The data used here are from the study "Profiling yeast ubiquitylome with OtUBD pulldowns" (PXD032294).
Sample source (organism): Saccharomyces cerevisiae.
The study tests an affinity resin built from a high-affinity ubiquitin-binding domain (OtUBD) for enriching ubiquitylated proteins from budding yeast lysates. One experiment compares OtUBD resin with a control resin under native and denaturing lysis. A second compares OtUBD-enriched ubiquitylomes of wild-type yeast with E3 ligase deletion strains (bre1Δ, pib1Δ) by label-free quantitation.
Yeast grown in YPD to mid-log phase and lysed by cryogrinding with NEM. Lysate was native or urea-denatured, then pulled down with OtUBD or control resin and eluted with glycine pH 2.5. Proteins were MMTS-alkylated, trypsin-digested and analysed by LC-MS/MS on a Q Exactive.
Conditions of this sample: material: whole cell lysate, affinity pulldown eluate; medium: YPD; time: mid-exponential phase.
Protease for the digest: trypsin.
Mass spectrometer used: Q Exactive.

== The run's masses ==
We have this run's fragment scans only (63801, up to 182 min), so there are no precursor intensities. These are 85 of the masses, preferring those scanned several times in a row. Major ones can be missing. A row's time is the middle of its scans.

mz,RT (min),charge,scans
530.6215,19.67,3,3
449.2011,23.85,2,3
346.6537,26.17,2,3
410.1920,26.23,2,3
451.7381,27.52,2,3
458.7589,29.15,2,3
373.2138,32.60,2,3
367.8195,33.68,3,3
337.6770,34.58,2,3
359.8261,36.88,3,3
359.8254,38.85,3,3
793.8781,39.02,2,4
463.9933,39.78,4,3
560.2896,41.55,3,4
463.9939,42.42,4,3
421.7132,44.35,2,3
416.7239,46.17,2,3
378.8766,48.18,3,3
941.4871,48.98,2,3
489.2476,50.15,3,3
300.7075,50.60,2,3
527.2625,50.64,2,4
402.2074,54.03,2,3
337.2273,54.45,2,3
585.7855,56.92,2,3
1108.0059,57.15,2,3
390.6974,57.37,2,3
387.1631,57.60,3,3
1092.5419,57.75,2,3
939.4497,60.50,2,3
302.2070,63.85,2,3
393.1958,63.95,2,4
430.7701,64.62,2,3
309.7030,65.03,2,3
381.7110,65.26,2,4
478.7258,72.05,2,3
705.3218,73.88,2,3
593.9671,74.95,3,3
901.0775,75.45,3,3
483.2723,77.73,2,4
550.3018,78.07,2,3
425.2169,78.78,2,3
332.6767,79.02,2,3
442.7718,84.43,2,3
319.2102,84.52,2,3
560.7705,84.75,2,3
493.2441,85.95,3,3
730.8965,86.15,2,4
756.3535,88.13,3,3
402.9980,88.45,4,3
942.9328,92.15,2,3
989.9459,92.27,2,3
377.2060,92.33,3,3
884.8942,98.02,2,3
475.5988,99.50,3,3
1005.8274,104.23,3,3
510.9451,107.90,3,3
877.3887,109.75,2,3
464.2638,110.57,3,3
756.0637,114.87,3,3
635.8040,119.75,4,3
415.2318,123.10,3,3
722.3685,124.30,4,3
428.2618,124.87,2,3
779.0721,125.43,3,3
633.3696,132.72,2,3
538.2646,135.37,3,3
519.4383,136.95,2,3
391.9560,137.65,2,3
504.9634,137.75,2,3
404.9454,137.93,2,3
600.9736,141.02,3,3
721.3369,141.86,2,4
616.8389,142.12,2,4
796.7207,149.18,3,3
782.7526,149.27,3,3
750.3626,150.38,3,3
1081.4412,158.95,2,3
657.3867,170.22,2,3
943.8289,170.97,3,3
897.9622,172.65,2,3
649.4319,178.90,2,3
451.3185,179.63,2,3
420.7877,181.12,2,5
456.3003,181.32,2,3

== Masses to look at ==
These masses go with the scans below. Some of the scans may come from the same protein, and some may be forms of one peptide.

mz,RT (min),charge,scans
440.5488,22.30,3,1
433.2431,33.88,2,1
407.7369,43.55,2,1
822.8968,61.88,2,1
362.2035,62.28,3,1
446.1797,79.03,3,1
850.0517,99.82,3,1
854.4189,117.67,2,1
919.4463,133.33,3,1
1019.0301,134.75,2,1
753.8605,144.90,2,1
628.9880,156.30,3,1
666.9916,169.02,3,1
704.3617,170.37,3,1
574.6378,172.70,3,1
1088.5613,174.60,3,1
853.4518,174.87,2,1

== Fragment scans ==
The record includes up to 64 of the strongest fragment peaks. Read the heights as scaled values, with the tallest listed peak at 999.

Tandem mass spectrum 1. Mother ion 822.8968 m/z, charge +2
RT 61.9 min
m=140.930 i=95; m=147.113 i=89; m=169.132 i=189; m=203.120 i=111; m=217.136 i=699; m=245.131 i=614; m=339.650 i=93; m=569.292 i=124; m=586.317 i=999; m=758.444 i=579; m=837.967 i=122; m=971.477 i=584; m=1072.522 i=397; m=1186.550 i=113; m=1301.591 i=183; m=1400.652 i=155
Matches: {"IMVDNTGAEQPENVK": "99%"}
From: Importin subunit beta-1 (KAP95, Q06142)
Annotation: 147.113 -> y(1) +K, 586.317 -> y(5), 971.477 -> y(9), 1072.522 -> y(10) +T, 1186.550 -> y(11) +N, 1301.591 -> y(12) +D, 1400.652 -> y(13) +V, 245.131 -> b(2) +IM, 569.292 -> y(5)-NH3, 217.136 -> a(2)

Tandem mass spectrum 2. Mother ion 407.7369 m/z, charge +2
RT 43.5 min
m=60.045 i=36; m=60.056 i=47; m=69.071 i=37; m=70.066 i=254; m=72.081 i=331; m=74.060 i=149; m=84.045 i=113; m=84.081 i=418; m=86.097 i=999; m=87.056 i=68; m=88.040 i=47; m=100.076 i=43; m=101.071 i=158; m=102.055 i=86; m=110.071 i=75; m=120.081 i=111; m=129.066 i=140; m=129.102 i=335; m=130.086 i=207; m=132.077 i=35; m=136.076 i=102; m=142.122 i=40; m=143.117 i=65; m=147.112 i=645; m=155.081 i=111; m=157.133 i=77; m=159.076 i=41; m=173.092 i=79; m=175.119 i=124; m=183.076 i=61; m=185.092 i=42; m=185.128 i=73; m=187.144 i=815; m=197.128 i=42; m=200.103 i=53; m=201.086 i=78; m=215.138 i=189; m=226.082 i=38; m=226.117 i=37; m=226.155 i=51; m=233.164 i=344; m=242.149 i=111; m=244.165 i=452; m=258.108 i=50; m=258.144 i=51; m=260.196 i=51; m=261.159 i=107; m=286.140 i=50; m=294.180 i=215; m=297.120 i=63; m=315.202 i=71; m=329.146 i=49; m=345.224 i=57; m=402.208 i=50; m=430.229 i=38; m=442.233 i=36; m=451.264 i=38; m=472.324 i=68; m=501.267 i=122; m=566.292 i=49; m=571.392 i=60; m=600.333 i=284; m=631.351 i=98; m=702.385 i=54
Matches: {"TIVADAPK": "99%"}
From: Myosin tail region-interacting protein MTI1 (BBC1, P47068)
Annotation: 147.112 -> y(1) +K, 244.165 -> y(2) +P, 315.202 -> y(3) +A, 430.229 -> y(4) +D, 501.267 -> y(5) +A, 600.333 -> y(6) +V, 215.138 -> b(2) +TI, 129.102 -> y(1)-H2O, 130.086 -> y(1)-NH3, 226.155 -> y(2)-H2O, 197.128 -> b(2)-H2O, 74.060 -> a(1), 187.144 -> a(2), 258.108 -> int(ADA), 286.140 -> int(VAD), 70.066 -> Imm-P, 72.081 -> Imm-V, 84.081 -> Imm-K-NH3, 86.097 -> Imm-L/I, 88.040 -> Imm-D

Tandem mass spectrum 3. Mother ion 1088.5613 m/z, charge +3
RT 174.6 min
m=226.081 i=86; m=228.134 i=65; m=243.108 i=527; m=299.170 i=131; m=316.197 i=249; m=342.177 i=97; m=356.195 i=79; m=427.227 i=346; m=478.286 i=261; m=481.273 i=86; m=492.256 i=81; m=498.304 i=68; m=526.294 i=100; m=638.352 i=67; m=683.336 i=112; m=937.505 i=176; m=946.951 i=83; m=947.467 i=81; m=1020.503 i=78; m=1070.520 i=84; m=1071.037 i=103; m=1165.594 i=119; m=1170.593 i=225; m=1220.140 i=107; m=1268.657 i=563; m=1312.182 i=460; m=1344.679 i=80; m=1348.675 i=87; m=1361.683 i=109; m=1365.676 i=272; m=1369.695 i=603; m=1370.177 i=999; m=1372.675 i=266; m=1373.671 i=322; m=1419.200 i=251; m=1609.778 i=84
Matches: {"ALNQVDSPVSITAVGFIADISNSLEEDFRR": "90%"}
From: Importin subunit beta-1 (KAP95, Q06142)
Annotation: 478.286 -> y(3) +FRR, 1365.676 -> y(11), 683.336 -> y(11) 2+, 1070.520 -> y(19) 2+, 1170.593 -> y(21) 2+ +SI, 1220.140 -> y(22) 2+ +V, 1268.657 -> y(23) 2+ +P, 1312.182 -> y(24) 2+ +S, 1369.695 -> y(25) 2+ +D, 1419.200 -> y(26) 2+ +V, 299.170 -> b(3) +ALN, 427.227 -> b(4) +Q, 526.294 -> b(5) +V, 947.467 -> y(7)-NH3, 1348.675 -> y(11)-NH3, 498.304 -> a(5), 228.134 -> int(LN), 243.108 -> int(NQ), 342.177 -> int(NQV)

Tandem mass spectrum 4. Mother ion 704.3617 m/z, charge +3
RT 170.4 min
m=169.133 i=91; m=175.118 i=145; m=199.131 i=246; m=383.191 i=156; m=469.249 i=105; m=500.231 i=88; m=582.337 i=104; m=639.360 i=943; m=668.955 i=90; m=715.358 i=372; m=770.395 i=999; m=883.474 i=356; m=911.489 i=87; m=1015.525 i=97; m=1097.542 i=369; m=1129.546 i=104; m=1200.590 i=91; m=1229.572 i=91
Matches: {"KSPSSVEPVADMLMGLFFR": "99%"}
From: Importin subunit beta-1 (KAP95, Q06142)
Annotation: 175.118 -> y(1) +R, 469.249 -> y(3) +FF, 582.337 -> y(4) +L, 639.360 -> y(5) +G, 770.395 -> y(6) +M, 883.474 -> y(7) +L, 1129.546 -> y(9) +DM, 1200.590 -> y(10) +A, 715.358 -> b(7), 911.489 -> b(9) +PV, 1097.542 -> b(11) +AD, 383.191 -> b(4)-NH3, 500.231 -> int(PSSVE)

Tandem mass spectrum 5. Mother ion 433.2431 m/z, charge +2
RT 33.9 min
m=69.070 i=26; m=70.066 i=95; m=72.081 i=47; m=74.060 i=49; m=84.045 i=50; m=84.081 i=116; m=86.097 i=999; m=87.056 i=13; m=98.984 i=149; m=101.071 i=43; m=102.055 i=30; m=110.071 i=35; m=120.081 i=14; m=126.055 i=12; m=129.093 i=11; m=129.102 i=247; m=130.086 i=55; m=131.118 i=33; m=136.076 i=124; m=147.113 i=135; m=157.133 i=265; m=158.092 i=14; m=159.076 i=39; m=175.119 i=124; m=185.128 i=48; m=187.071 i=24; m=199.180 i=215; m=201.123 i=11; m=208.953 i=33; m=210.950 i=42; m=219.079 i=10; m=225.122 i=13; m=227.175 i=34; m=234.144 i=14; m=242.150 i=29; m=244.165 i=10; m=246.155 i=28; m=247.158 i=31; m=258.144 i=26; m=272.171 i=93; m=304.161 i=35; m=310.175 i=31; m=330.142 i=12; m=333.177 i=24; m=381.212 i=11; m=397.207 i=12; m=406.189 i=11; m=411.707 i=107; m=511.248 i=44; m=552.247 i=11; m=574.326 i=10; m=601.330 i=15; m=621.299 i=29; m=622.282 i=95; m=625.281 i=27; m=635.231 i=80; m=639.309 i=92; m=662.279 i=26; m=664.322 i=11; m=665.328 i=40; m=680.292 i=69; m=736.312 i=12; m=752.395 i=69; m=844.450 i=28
Matches: {"IIQNSYK": "99%"}
From: Myosin tail region-interacting protein MTI1 (BBC1, P47068)
Annotation: 147.113 -> y(1) +K, 310.175 -> y(2) +Y, 397.207 -> y(3) +S, 511.248 -> y(4) +N, 639.309 -> y(5) +Q, 752.395 -> y(6) +I, 227.175 -> b(2) +II, 129.102 -> y(1)-H2O, 130.086 -> y(1)-NH3, 621.299 -> y(5)-H2O, 622.282 -> y(5)-NH3, 199.180 -> a(2), 242.150 -> int(IQ), 330.142 -> int(QNS), 84.045 -> Imm-Q-NH3, 84.081 -> Imm-K-NH3, 86.097 -> Imm-L/I, 87.056 -> Imm-N, 101.071 -> Imm-Q, 136.076 -> Imm-Y

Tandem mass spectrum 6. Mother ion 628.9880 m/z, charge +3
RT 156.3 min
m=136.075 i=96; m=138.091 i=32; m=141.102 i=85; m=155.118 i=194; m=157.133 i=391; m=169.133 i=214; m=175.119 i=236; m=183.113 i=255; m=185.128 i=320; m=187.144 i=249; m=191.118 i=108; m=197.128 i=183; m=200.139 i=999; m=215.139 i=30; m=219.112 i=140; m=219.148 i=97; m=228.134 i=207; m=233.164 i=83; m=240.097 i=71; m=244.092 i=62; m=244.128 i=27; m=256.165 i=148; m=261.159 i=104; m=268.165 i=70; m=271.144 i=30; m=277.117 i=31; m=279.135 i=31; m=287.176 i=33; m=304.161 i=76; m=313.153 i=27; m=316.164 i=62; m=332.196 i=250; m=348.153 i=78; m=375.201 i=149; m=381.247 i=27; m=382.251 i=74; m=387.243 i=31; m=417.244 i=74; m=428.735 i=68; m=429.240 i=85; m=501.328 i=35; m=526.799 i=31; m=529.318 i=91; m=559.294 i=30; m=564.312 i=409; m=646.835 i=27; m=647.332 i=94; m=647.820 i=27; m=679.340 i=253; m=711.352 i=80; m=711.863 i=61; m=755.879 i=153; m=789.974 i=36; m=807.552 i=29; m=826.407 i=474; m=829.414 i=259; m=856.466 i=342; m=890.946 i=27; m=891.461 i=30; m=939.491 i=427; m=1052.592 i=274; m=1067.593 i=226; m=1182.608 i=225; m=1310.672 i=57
Matches: {"NLFAEQDKLFDFIER": "99%"}
From: RQC trigger complex subunit RQT4 (RQT4, P36119)
Annotation: 175.119 -> y(1) +R, 304.161 -> y(2) +E, 417.244 -> y(3) +I, 564.312 -> y(4) +F, 679.340 -> y(5) +D, 826.407 -> y(6) +F, 939.491 -> y(7) +L, 1067.593 -> y(8) +K, 1182.608 -> y(9) +D, 1310.672 -> y(10) +Q, 755.879 -> y(12) 2+ +AE, 829.414 -> y(13) 2+ +F, 228.134 -> b(2) +NL, 375.201 -> b(3) +F, 646.835 -> y(10)-H2O 2+, 647.332 -> y(10)-NH3 2+, 711.352 -> y(11)-H2O 2+, 200.139 -> a(2), 191.118 -> int(FA-CO), 219.112 -> int(FA), 233.164 -> int(LF-CO), 244.092 -> int(QD), 244.128 -> int(DK), 261.159 -> int(LF), 332.196 -> int(LFA), 348.153 -> int(FAE)

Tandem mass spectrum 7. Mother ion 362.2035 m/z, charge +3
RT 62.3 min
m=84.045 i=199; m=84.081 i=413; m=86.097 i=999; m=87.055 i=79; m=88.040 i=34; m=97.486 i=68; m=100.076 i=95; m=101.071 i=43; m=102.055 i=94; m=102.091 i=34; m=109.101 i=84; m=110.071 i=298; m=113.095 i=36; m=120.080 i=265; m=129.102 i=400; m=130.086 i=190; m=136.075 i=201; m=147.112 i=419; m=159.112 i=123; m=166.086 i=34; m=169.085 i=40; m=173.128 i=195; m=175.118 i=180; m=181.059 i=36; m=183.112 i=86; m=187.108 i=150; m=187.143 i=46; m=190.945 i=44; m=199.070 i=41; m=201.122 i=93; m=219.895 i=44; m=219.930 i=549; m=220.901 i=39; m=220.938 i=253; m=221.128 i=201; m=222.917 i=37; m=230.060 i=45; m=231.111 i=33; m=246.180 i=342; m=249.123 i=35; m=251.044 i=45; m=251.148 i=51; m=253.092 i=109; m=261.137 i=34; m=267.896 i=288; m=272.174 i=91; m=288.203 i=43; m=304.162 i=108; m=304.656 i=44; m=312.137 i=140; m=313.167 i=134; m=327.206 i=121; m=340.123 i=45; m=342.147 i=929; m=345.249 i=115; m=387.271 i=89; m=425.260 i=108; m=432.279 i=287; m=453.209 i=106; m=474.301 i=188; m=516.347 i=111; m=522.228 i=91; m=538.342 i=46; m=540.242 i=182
Matches: {"SLHDSLSVVK": "99%"}
From: T-complex protein 1 subunit alpha (TCP1, P12612)
Annotation: 147.112 -> y(1) +K, 246.180 -> y(2) +V, 345.249 -> y(3) +V, 173.128 -> y(3) 2+, 432.279 -> y(4) +S, 201.122 -> b(2) +SL, 453.209 -> b(4) +HD, 540.242 -> b(5) +S, 129.102 -> y(1)-H2O, 130.086 -> y(1)-NH3, 183.112 -> b(2)-H2O, 522.228 -> b(5)-H2O, 340.123 -> int(HDS), 84.081 -> Imm-K-NH3, 86.097 -> Imm-L/I, 88.040 -> Imm-D, 110.071 -> Imm-H

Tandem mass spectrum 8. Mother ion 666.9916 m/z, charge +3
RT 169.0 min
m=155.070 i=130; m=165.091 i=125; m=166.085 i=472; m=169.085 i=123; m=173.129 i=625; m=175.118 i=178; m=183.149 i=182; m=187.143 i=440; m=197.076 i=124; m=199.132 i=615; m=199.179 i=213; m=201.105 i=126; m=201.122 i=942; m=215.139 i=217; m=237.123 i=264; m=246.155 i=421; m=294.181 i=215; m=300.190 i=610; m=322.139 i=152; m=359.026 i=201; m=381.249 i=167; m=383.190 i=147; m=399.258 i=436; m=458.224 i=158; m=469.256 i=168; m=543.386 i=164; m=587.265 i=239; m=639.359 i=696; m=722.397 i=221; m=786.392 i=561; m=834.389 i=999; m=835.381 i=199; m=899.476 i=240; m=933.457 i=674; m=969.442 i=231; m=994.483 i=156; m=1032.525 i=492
Against scan 4, the neutral mass is about 112.11 Da lighter. Recurring here: that scan's y(1), y(3) and y(5).
Matches: {"SPSSVEPVADMLM[Oxidation]GLFFR": "90%"}
From: Importin subunit beta-1 (KAP95, Q06142)
Annotation: 175.118 -> y(1) +R, 469.256 -> y(3) +FF, 639.359 -> y(5) +GL, 786.392 -> y(6) +M[Oxidation], 899.476 -> y(7) +L, 458.224 -> b(5), 587.265 -> b(6) +E, 969.442 -> b(10), 722.397 -> y(6)-CH4SO, 383.190 -> int(PVAD)

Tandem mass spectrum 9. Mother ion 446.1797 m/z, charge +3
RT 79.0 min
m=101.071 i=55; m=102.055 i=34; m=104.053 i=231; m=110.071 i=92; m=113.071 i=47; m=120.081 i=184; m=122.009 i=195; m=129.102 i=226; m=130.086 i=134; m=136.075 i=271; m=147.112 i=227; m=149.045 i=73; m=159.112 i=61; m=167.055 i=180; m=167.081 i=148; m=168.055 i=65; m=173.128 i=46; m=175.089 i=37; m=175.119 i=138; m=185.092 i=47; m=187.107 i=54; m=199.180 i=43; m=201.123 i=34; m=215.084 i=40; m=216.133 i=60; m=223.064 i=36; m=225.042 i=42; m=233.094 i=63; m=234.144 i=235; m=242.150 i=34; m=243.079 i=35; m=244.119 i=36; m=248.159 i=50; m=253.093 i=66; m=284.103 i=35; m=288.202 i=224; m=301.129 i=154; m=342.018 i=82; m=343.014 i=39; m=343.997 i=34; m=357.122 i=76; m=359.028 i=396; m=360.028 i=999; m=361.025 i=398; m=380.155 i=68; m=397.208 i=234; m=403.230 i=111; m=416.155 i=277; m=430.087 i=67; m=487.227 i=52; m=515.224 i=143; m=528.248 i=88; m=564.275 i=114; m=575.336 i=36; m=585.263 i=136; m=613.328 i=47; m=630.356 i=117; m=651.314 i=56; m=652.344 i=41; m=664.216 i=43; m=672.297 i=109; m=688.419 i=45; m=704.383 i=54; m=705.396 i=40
Matches: {"YHDVC[Methylthio]SGMYSK picked at isotope +1": "99%"}
From: Uncharacterized membrane protein YHL071W (YHL017W, P38745)
Annotation: 147.112 -> y(1) +K, 234.144 -> y(2) +S, 397.208 -> y(3) +Y, 528.248 -> y(4) +M, 585.263 -> y(5) +G, 672.297 -> y(6) +S, 301.129 -> b(2) +YH, 416.155 -> b(3) +D, 515.224 -> b(4) +V, 664.216 -> b(5) +C[Methylthio], 129.102 -> y(1)-H2O, 130.086 -> y(1)-NH3, 216.133 -> y(2)-H2O, 487.227 -> a(4), 104.053 -> Imm-M, 110.071 -> Imm-H, 136.075 -> Imm-Y

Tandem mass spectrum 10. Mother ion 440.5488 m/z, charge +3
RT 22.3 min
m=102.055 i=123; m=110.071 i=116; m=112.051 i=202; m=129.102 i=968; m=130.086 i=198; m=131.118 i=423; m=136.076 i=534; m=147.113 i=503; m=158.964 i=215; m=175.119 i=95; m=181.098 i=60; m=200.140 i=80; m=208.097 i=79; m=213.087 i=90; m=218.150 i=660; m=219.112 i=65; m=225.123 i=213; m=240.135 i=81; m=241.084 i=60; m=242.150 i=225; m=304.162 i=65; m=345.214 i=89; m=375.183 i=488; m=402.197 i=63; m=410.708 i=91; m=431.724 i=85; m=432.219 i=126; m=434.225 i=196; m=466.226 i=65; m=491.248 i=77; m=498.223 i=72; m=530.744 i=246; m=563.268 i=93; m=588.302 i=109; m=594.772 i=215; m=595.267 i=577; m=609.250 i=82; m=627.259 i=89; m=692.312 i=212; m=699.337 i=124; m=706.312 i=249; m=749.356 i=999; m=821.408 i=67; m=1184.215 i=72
Matches: {"LQEEKEESEAK": "99%"}
From: RQC trigger complex subunit RQT4 (RQT4, P36119)
Annotation: 147.113 -> y(1) +K, 218.150 -> y(2) +A, 434.225 -> y(4) +SE, 563.268 -> y(5) +E, 692.312 -> y(6) +E, 410.708 -> y(7) 2+ +K, 242.150 -> b(2) +LQ, 129.102 -> y(1)-H2O, 130.086 -> y(1)-NH3, 200.140 -> y(2)-H2O, 402.197 -> y(7)-NH3 2+, 466.226 -> y(8)-H2O 2+, 530.744 -> y(9)-H2O 2+, 594.772 -> y(10)-H2O 2+, 595.267 -> y(10)-NH3 2+, 225.123 -> b(2)-NH3, 102.055 -> Imm-E

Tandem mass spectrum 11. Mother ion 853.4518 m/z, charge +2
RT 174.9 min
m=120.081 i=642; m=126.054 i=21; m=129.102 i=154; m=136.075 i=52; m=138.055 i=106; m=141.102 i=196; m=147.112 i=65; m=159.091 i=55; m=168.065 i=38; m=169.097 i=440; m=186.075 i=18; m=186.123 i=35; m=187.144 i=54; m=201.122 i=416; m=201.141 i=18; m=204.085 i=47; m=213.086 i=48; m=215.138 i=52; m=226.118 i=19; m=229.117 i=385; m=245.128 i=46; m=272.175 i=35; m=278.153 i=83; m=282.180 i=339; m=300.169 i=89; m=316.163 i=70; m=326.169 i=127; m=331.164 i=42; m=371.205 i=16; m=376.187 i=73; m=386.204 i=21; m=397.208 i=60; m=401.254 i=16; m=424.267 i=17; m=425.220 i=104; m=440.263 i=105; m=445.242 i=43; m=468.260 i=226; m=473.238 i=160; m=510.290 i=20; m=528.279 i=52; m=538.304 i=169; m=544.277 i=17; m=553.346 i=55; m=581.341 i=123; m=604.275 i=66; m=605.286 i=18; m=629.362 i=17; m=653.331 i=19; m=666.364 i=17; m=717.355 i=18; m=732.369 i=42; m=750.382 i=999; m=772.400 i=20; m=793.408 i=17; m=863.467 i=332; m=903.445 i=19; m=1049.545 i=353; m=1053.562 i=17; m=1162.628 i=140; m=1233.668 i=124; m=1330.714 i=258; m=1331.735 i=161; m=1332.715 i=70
Matches: {"DLFPALWIPDLFMK": "99%"}
From: Ribonucleoside-diphosphate reductase large chain 1 (RNR1, P21524) (or a close relative)
Annotation: 147.112 -> y(1) +K, 278.153 -> y(2) +M, 425.220 -> y(3) +F, 538.304 -> y(4) +L, 653.331 -> y(5) +D, 750.382 -> y(6) +P, 863.467 -> y(7) +I, 1049.545 -> y(8) +W, 1162.628 -> y(9) +L, 1233.668 -> y(10) +A, 1330.714 -> y(11) +P, 229.117 -> b(2) +DL, 376.187 -> b(3) +F, 473.238 -> b(4) +P, 544.277 -> b(5) +A, 129.102 -> y(1)-H2O, 732.369 -> y(6)-H2O, 201.122 -> a(2), 445.242 -> a(4), 141.102 -> int(PA-CO), 169.097 -> int(PA), 213.086 -> int(PD), 245.128 -> int(FP), 272.175 -> int(LW-CO), 282.180 -> int(PAL), 300.169 -> int(LW), 316.163 -> int(FPA), 326.169 -> int(IPD), 371.205 -> int(ALW), 468.260 -> int(PALW), 581.341 -> int(PALWI), 604.275 -> int(PDLFM), 120.081 -> Imm-F, 159.091 -> Imm-W

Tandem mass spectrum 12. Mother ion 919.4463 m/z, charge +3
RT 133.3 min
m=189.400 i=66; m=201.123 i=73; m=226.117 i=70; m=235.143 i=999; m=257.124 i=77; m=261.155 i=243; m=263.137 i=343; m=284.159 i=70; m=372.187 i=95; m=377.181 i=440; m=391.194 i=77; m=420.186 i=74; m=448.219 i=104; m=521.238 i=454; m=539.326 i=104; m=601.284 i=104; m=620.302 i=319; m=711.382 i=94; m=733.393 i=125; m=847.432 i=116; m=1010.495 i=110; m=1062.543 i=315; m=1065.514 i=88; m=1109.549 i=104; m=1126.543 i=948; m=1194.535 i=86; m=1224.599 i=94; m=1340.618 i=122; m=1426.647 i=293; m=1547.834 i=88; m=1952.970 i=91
Matches: {"YVNAATGKPAPM[Oxidation]ISDDVYNIVMENK": "99%"}
From: Ribonucleoside-diphosphate reductase large chain 1 (RNR1, P21524)
Annotation: 261.155 -> y(2) +NK, 521.238 -> y(4) +ME, 733.393 -> y(6) +IV, 847.432 -> y(7) +N, 1010.495 -> y(8) +Y, 1224.599 -> y(10) +DV, 1426.647 -> y(12) +SD, 263.137 -> b(2) +YV, 377.181 -> b(3) +N, 448.219 -> b(4) +A, 620.302 -> b(6) +AT, 372.187 -> y(3)-H2O, 235.143 -> a(2), 201.123 -> int(IS), 257.124 -> int(NAA), 391.194 -> int(YNI)

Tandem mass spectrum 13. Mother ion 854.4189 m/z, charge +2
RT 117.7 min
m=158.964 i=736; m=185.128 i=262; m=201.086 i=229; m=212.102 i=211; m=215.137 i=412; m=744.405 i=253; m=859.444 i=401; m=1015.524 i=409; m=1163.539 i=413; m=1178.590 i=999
Matches: {"LAESEYGVDAALWQR": "90%"}
From: Cell morphogenesis protein PAG1 (TAO3, P40468)
Annotation: 744.405 -> y(6), 859.444 -> y(7) +D, 1015.524 -> y(9) +GV, 1178.590 -> y(10) +Y, 185.128 -> b(2) +LA, 201.086 -> int(AE)

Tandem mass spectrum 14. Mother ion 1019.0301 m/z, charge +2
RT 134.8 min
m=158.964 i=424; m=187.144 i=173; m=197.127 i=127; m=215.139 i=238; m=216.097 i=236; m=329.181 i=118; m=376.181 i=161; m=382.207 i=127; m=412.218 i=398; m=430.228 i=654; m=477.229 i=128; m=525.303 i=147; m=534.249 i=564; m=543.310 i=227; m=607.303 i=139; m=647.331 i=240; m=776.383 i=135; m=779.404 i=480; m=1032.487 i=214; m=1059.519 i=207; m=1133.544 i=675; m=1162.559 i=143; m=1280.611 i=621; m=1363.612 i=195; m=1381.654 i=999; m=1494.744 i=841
Matches: {"LTSQILTFTQQELGTNDK": "99%"}
From: Uncharacterized membrane protein YHL071W (YHL017W, P38745)
Annotation: 376.181 -> y(3) +NDK, 477.229 -> y(4) +T, 534.249 -> y(5) +G, 647.331 -> y(6) +L, 776.383 -> y(7) +E, 1032.487 -> y(9) +QQ, 1133.544 -> y(10) +T, 1280.611 -> y(11) +F, 1381.654 -> y(12) +T, 1494.744 -> y(13) +L, 215.139 -> b(2) +LT, 430.228 -> b(4) +SQ, 543.310 -> b(5) +I, 197.127 -> b(2)-H2O, 412.218 -> b(4)-H2O, 525.303 -> b(5)-H2O, 187.144 -> a(2), 216.097 -> int(SQ), 329.181 -> int(SQI)

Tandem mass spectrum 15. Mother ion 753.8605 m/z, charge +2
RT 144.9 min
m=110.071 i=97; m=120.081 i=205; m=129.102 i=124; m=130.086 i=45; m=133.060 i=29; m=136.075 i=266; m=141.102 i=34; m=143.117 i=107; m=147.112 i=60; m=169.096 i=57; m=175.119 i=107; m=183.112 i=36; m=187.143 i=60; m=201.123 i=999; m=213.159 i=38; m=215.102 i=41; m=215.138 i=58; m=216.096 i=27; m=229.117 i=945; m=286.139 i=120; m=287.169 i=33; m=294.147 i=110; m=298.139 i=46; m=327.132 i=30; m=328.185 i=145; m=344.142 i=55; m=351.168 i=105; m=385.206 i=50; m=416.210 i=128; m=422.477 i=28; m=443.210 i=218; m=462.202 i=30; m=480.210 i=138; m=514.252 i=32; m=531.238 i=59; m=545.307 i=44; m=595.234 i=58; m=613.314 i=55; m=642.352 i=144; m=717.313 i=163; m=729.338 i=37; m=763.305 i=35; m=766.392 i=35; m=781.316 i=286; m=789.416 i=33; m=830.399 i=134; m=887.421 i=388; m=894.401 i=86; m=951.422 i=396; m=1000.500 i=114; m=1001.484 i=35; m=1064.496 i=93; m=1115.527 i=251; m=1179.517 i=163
Matches: {"DLVDLGIWDEGM[Oxidation]K": "99%"}
From: Ribonucleoside-diphosphate reductase large chain 1 (RNR1, P21524)
Annotation: 147.112 -> y(1) +K, 294.147 -> y(2) +M[Oxidation], 351.168 -> y(3) +G, 480.210 -> y(4) +E, 595.234 -> y(5) +D, 781.316 -> y(6) +W, 894.401 -> y(7) +I, 951.422 -> y(8) +G, 1064.496 -> y(9) +L, 1179.517 -> y(10) +D, 229.117 -> b(2) +DL, 328.185 -> b(3) +V, 443.210 -> b(4) +D, 613.314 -> b(6) +LG, 129.102 -> y(1)-H2O, 130.086 -> y(1)-NH3, 287.169 -> y(3)-CH4SO, 416.210 -> y(4)-CH4SO, 462.202 -> y(4)-H2O, 531.238 -> y(5)-CH4SO, 717.313 -> y(6)-CH4SO, 763.305 -> y(6)-H2O, 830.399 -> y(7)-CH4SO, 887.421 -> y(8)-CH4SO, 1000.500 -> y(9)-CH4SO, 1115.527 -> y(10)-CH4SO, 201.123 -> a(2), 213.159 -> int(LV), 215.102 -> int(VD), 286.139 -> int(DLG), 385.206 -> int(VDLG)

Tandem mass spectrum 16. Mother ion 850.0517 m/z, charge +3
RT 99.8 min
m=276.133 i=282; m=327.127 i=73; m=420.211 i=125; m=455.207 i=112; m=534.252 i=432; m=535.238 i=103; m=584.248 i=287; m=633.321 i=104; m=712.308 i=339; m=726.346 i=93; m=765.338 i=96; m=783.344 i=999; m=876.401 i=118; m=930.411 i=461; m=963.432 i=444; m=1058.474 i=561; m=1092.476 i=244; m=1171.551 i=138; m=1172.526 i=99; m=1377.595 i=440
Matches: {"HSMVEQAFQIGNNESENVNSGEK": "99%"}
From: Myosin tail region-interacting protein MTI1 (BBC1, P47068)
Annotation: 420.211 -> y(4), 534.252 -> y(5) +N, 633.321 -> y(6) +V, 876.401 -> y(8) +EN, 963.432 -> y(9) +S, 1092.476 -> y(10) +E, 1377.595 -> y(13) +GNN, 455.207 -> b(4), 584.248 -> b(5) +E, 712.308 -> b(6) +Q, 783.344 -> b(7) +A, 930.411 -> b(8) +F, 1058.474 -> b(9) +Q, 1171.551 -> b(10) +I, 765.338 -> b(7)-H2O, 276.133 -> int(FQ)

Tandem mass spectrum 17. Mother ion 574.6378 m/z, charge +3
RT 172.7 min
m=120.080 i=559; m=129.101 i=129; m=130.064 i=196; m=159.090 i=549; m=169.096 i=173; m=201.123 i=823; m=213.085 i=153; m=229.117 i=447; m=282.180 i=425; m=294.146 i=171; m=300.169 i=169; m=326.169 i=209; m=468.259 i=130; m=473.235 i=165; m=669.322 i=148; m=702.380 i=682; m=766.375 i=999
Relative to scan 11, the neutral mass is about 16.00 Da heavier. The peaks in common include that scan's b(2) and b(4). Shifted by that mass: scan 11's y(5) to 669.322, y(6) to 766.375.
Matches: {"DLFPALWIPDLFM[Oxidation]K": "90%"}
From: Ribonucleoside-diphosphate reductase large chain 1 (RNR1, P21524) (or a close relative)
Annotation: 294.146 -> y(2) +M[Oxidation]K, 669.322 -> y(5) +DLF, 766.375 -> y(6) +P, 229.117 -> b(2) +DL, 473.235 -> b(4) +FP, 129.101 -> y(1)-H2O, 702.380 -> y(6)-CH4SO, 201.123 -> a(2), 169.096 -> int(PA), 213.085 -> int(PD), 282.180 -> int(PAL), 300.169 -> int(LW), 326.169 -> int(IPD), 468.259 -> int(PALW), 120.080 -> Imm-F, 159.090 -> Imm-W

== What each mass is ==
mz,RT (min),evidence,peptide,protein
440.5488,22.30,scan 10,LQEEKEESEAK,RQT4
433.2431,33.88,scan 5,IIQNSYK,BBC1
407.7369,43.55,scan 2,TIVADAPK,BBC1
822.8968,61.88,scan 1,IMVDNTGAEQPENVK,KAP95
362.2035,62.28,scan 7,SLHDSLSVVK,TCP1
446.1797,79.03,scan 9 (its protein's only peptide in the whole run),YHDVC[Methylthio]SGMYSK picked at isotope +1,YHL017W (rests on one peptide)
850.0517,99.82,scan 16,HSMVEQAFQIGNNESENVNSGEK,BBC1
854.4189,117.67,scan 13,LAESEYGVDAALWQR,TAO3
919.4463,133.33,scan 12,YVNAATGKPAPM[Oxidation]ISDDVYNIVMENK,RNR1
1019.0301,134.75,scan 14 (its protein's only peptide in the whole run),LTSQILTFTQQELGTNDK,YHL017W (rests on one peptide)
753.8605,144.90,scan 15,DLVDLGIWDEGM[Oxidation]K,RNR1
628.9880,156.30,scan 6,NLFAEQDKLFDFIER,RQT4
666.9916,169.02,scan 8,SPSSVEPVADMLM[Oxidation]GLFFR,KAP95
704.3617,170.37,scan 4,KSPSSVEPVADMLMGLFFR,KAP95
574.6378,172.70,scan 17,DLFPALWIPDLFM[Oxidation]K,RNR1 (or a close relative)
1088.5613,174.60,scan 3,ALNQVDSPVSITAVGFIADISNSLEEDFRR,KAP95
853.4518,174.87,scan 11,DLFPALWIPDLFMK,RNR1 (or a close relative)

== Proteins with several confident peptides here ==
- Scans 1, 3, 4 and 8: 4 peptides of Importin subunit beta-1 (KAP95, Q06142). These scans cover residues 138-152, 586-604 and 647-676 of its 861 residues.
- Scans 2, 5 and 16: 3 peptides of Myosin tail region-interacting protein MTI1 (BBC1, P47068). These scans cover residues 194-201, 564-586 and 1129-1135 of its 1157 residues.
- Scans 6 and 10: 2 peptides of RQC trigger complex subunit RQT4 (RQT4, P36119). These scans cover residues 270-284 and 298-308 of its 530 residues.
- Scans 9 and 14: 2 peptides of Uncharacterized membrane protein YHL071W (YHL017W, P38745). These scans cover residues 29-39 and 130-147 of its 532 residues.
- Scans 11, 12, 15 and 17: 3 peptides of Ribonucleoside-diphosphate reductase large chain 1 (RNR1, P21524). These scans cover residues 104-128, 327-340 and 648-660 of its 888 residues. 1 of the peptides could also come from a close relative.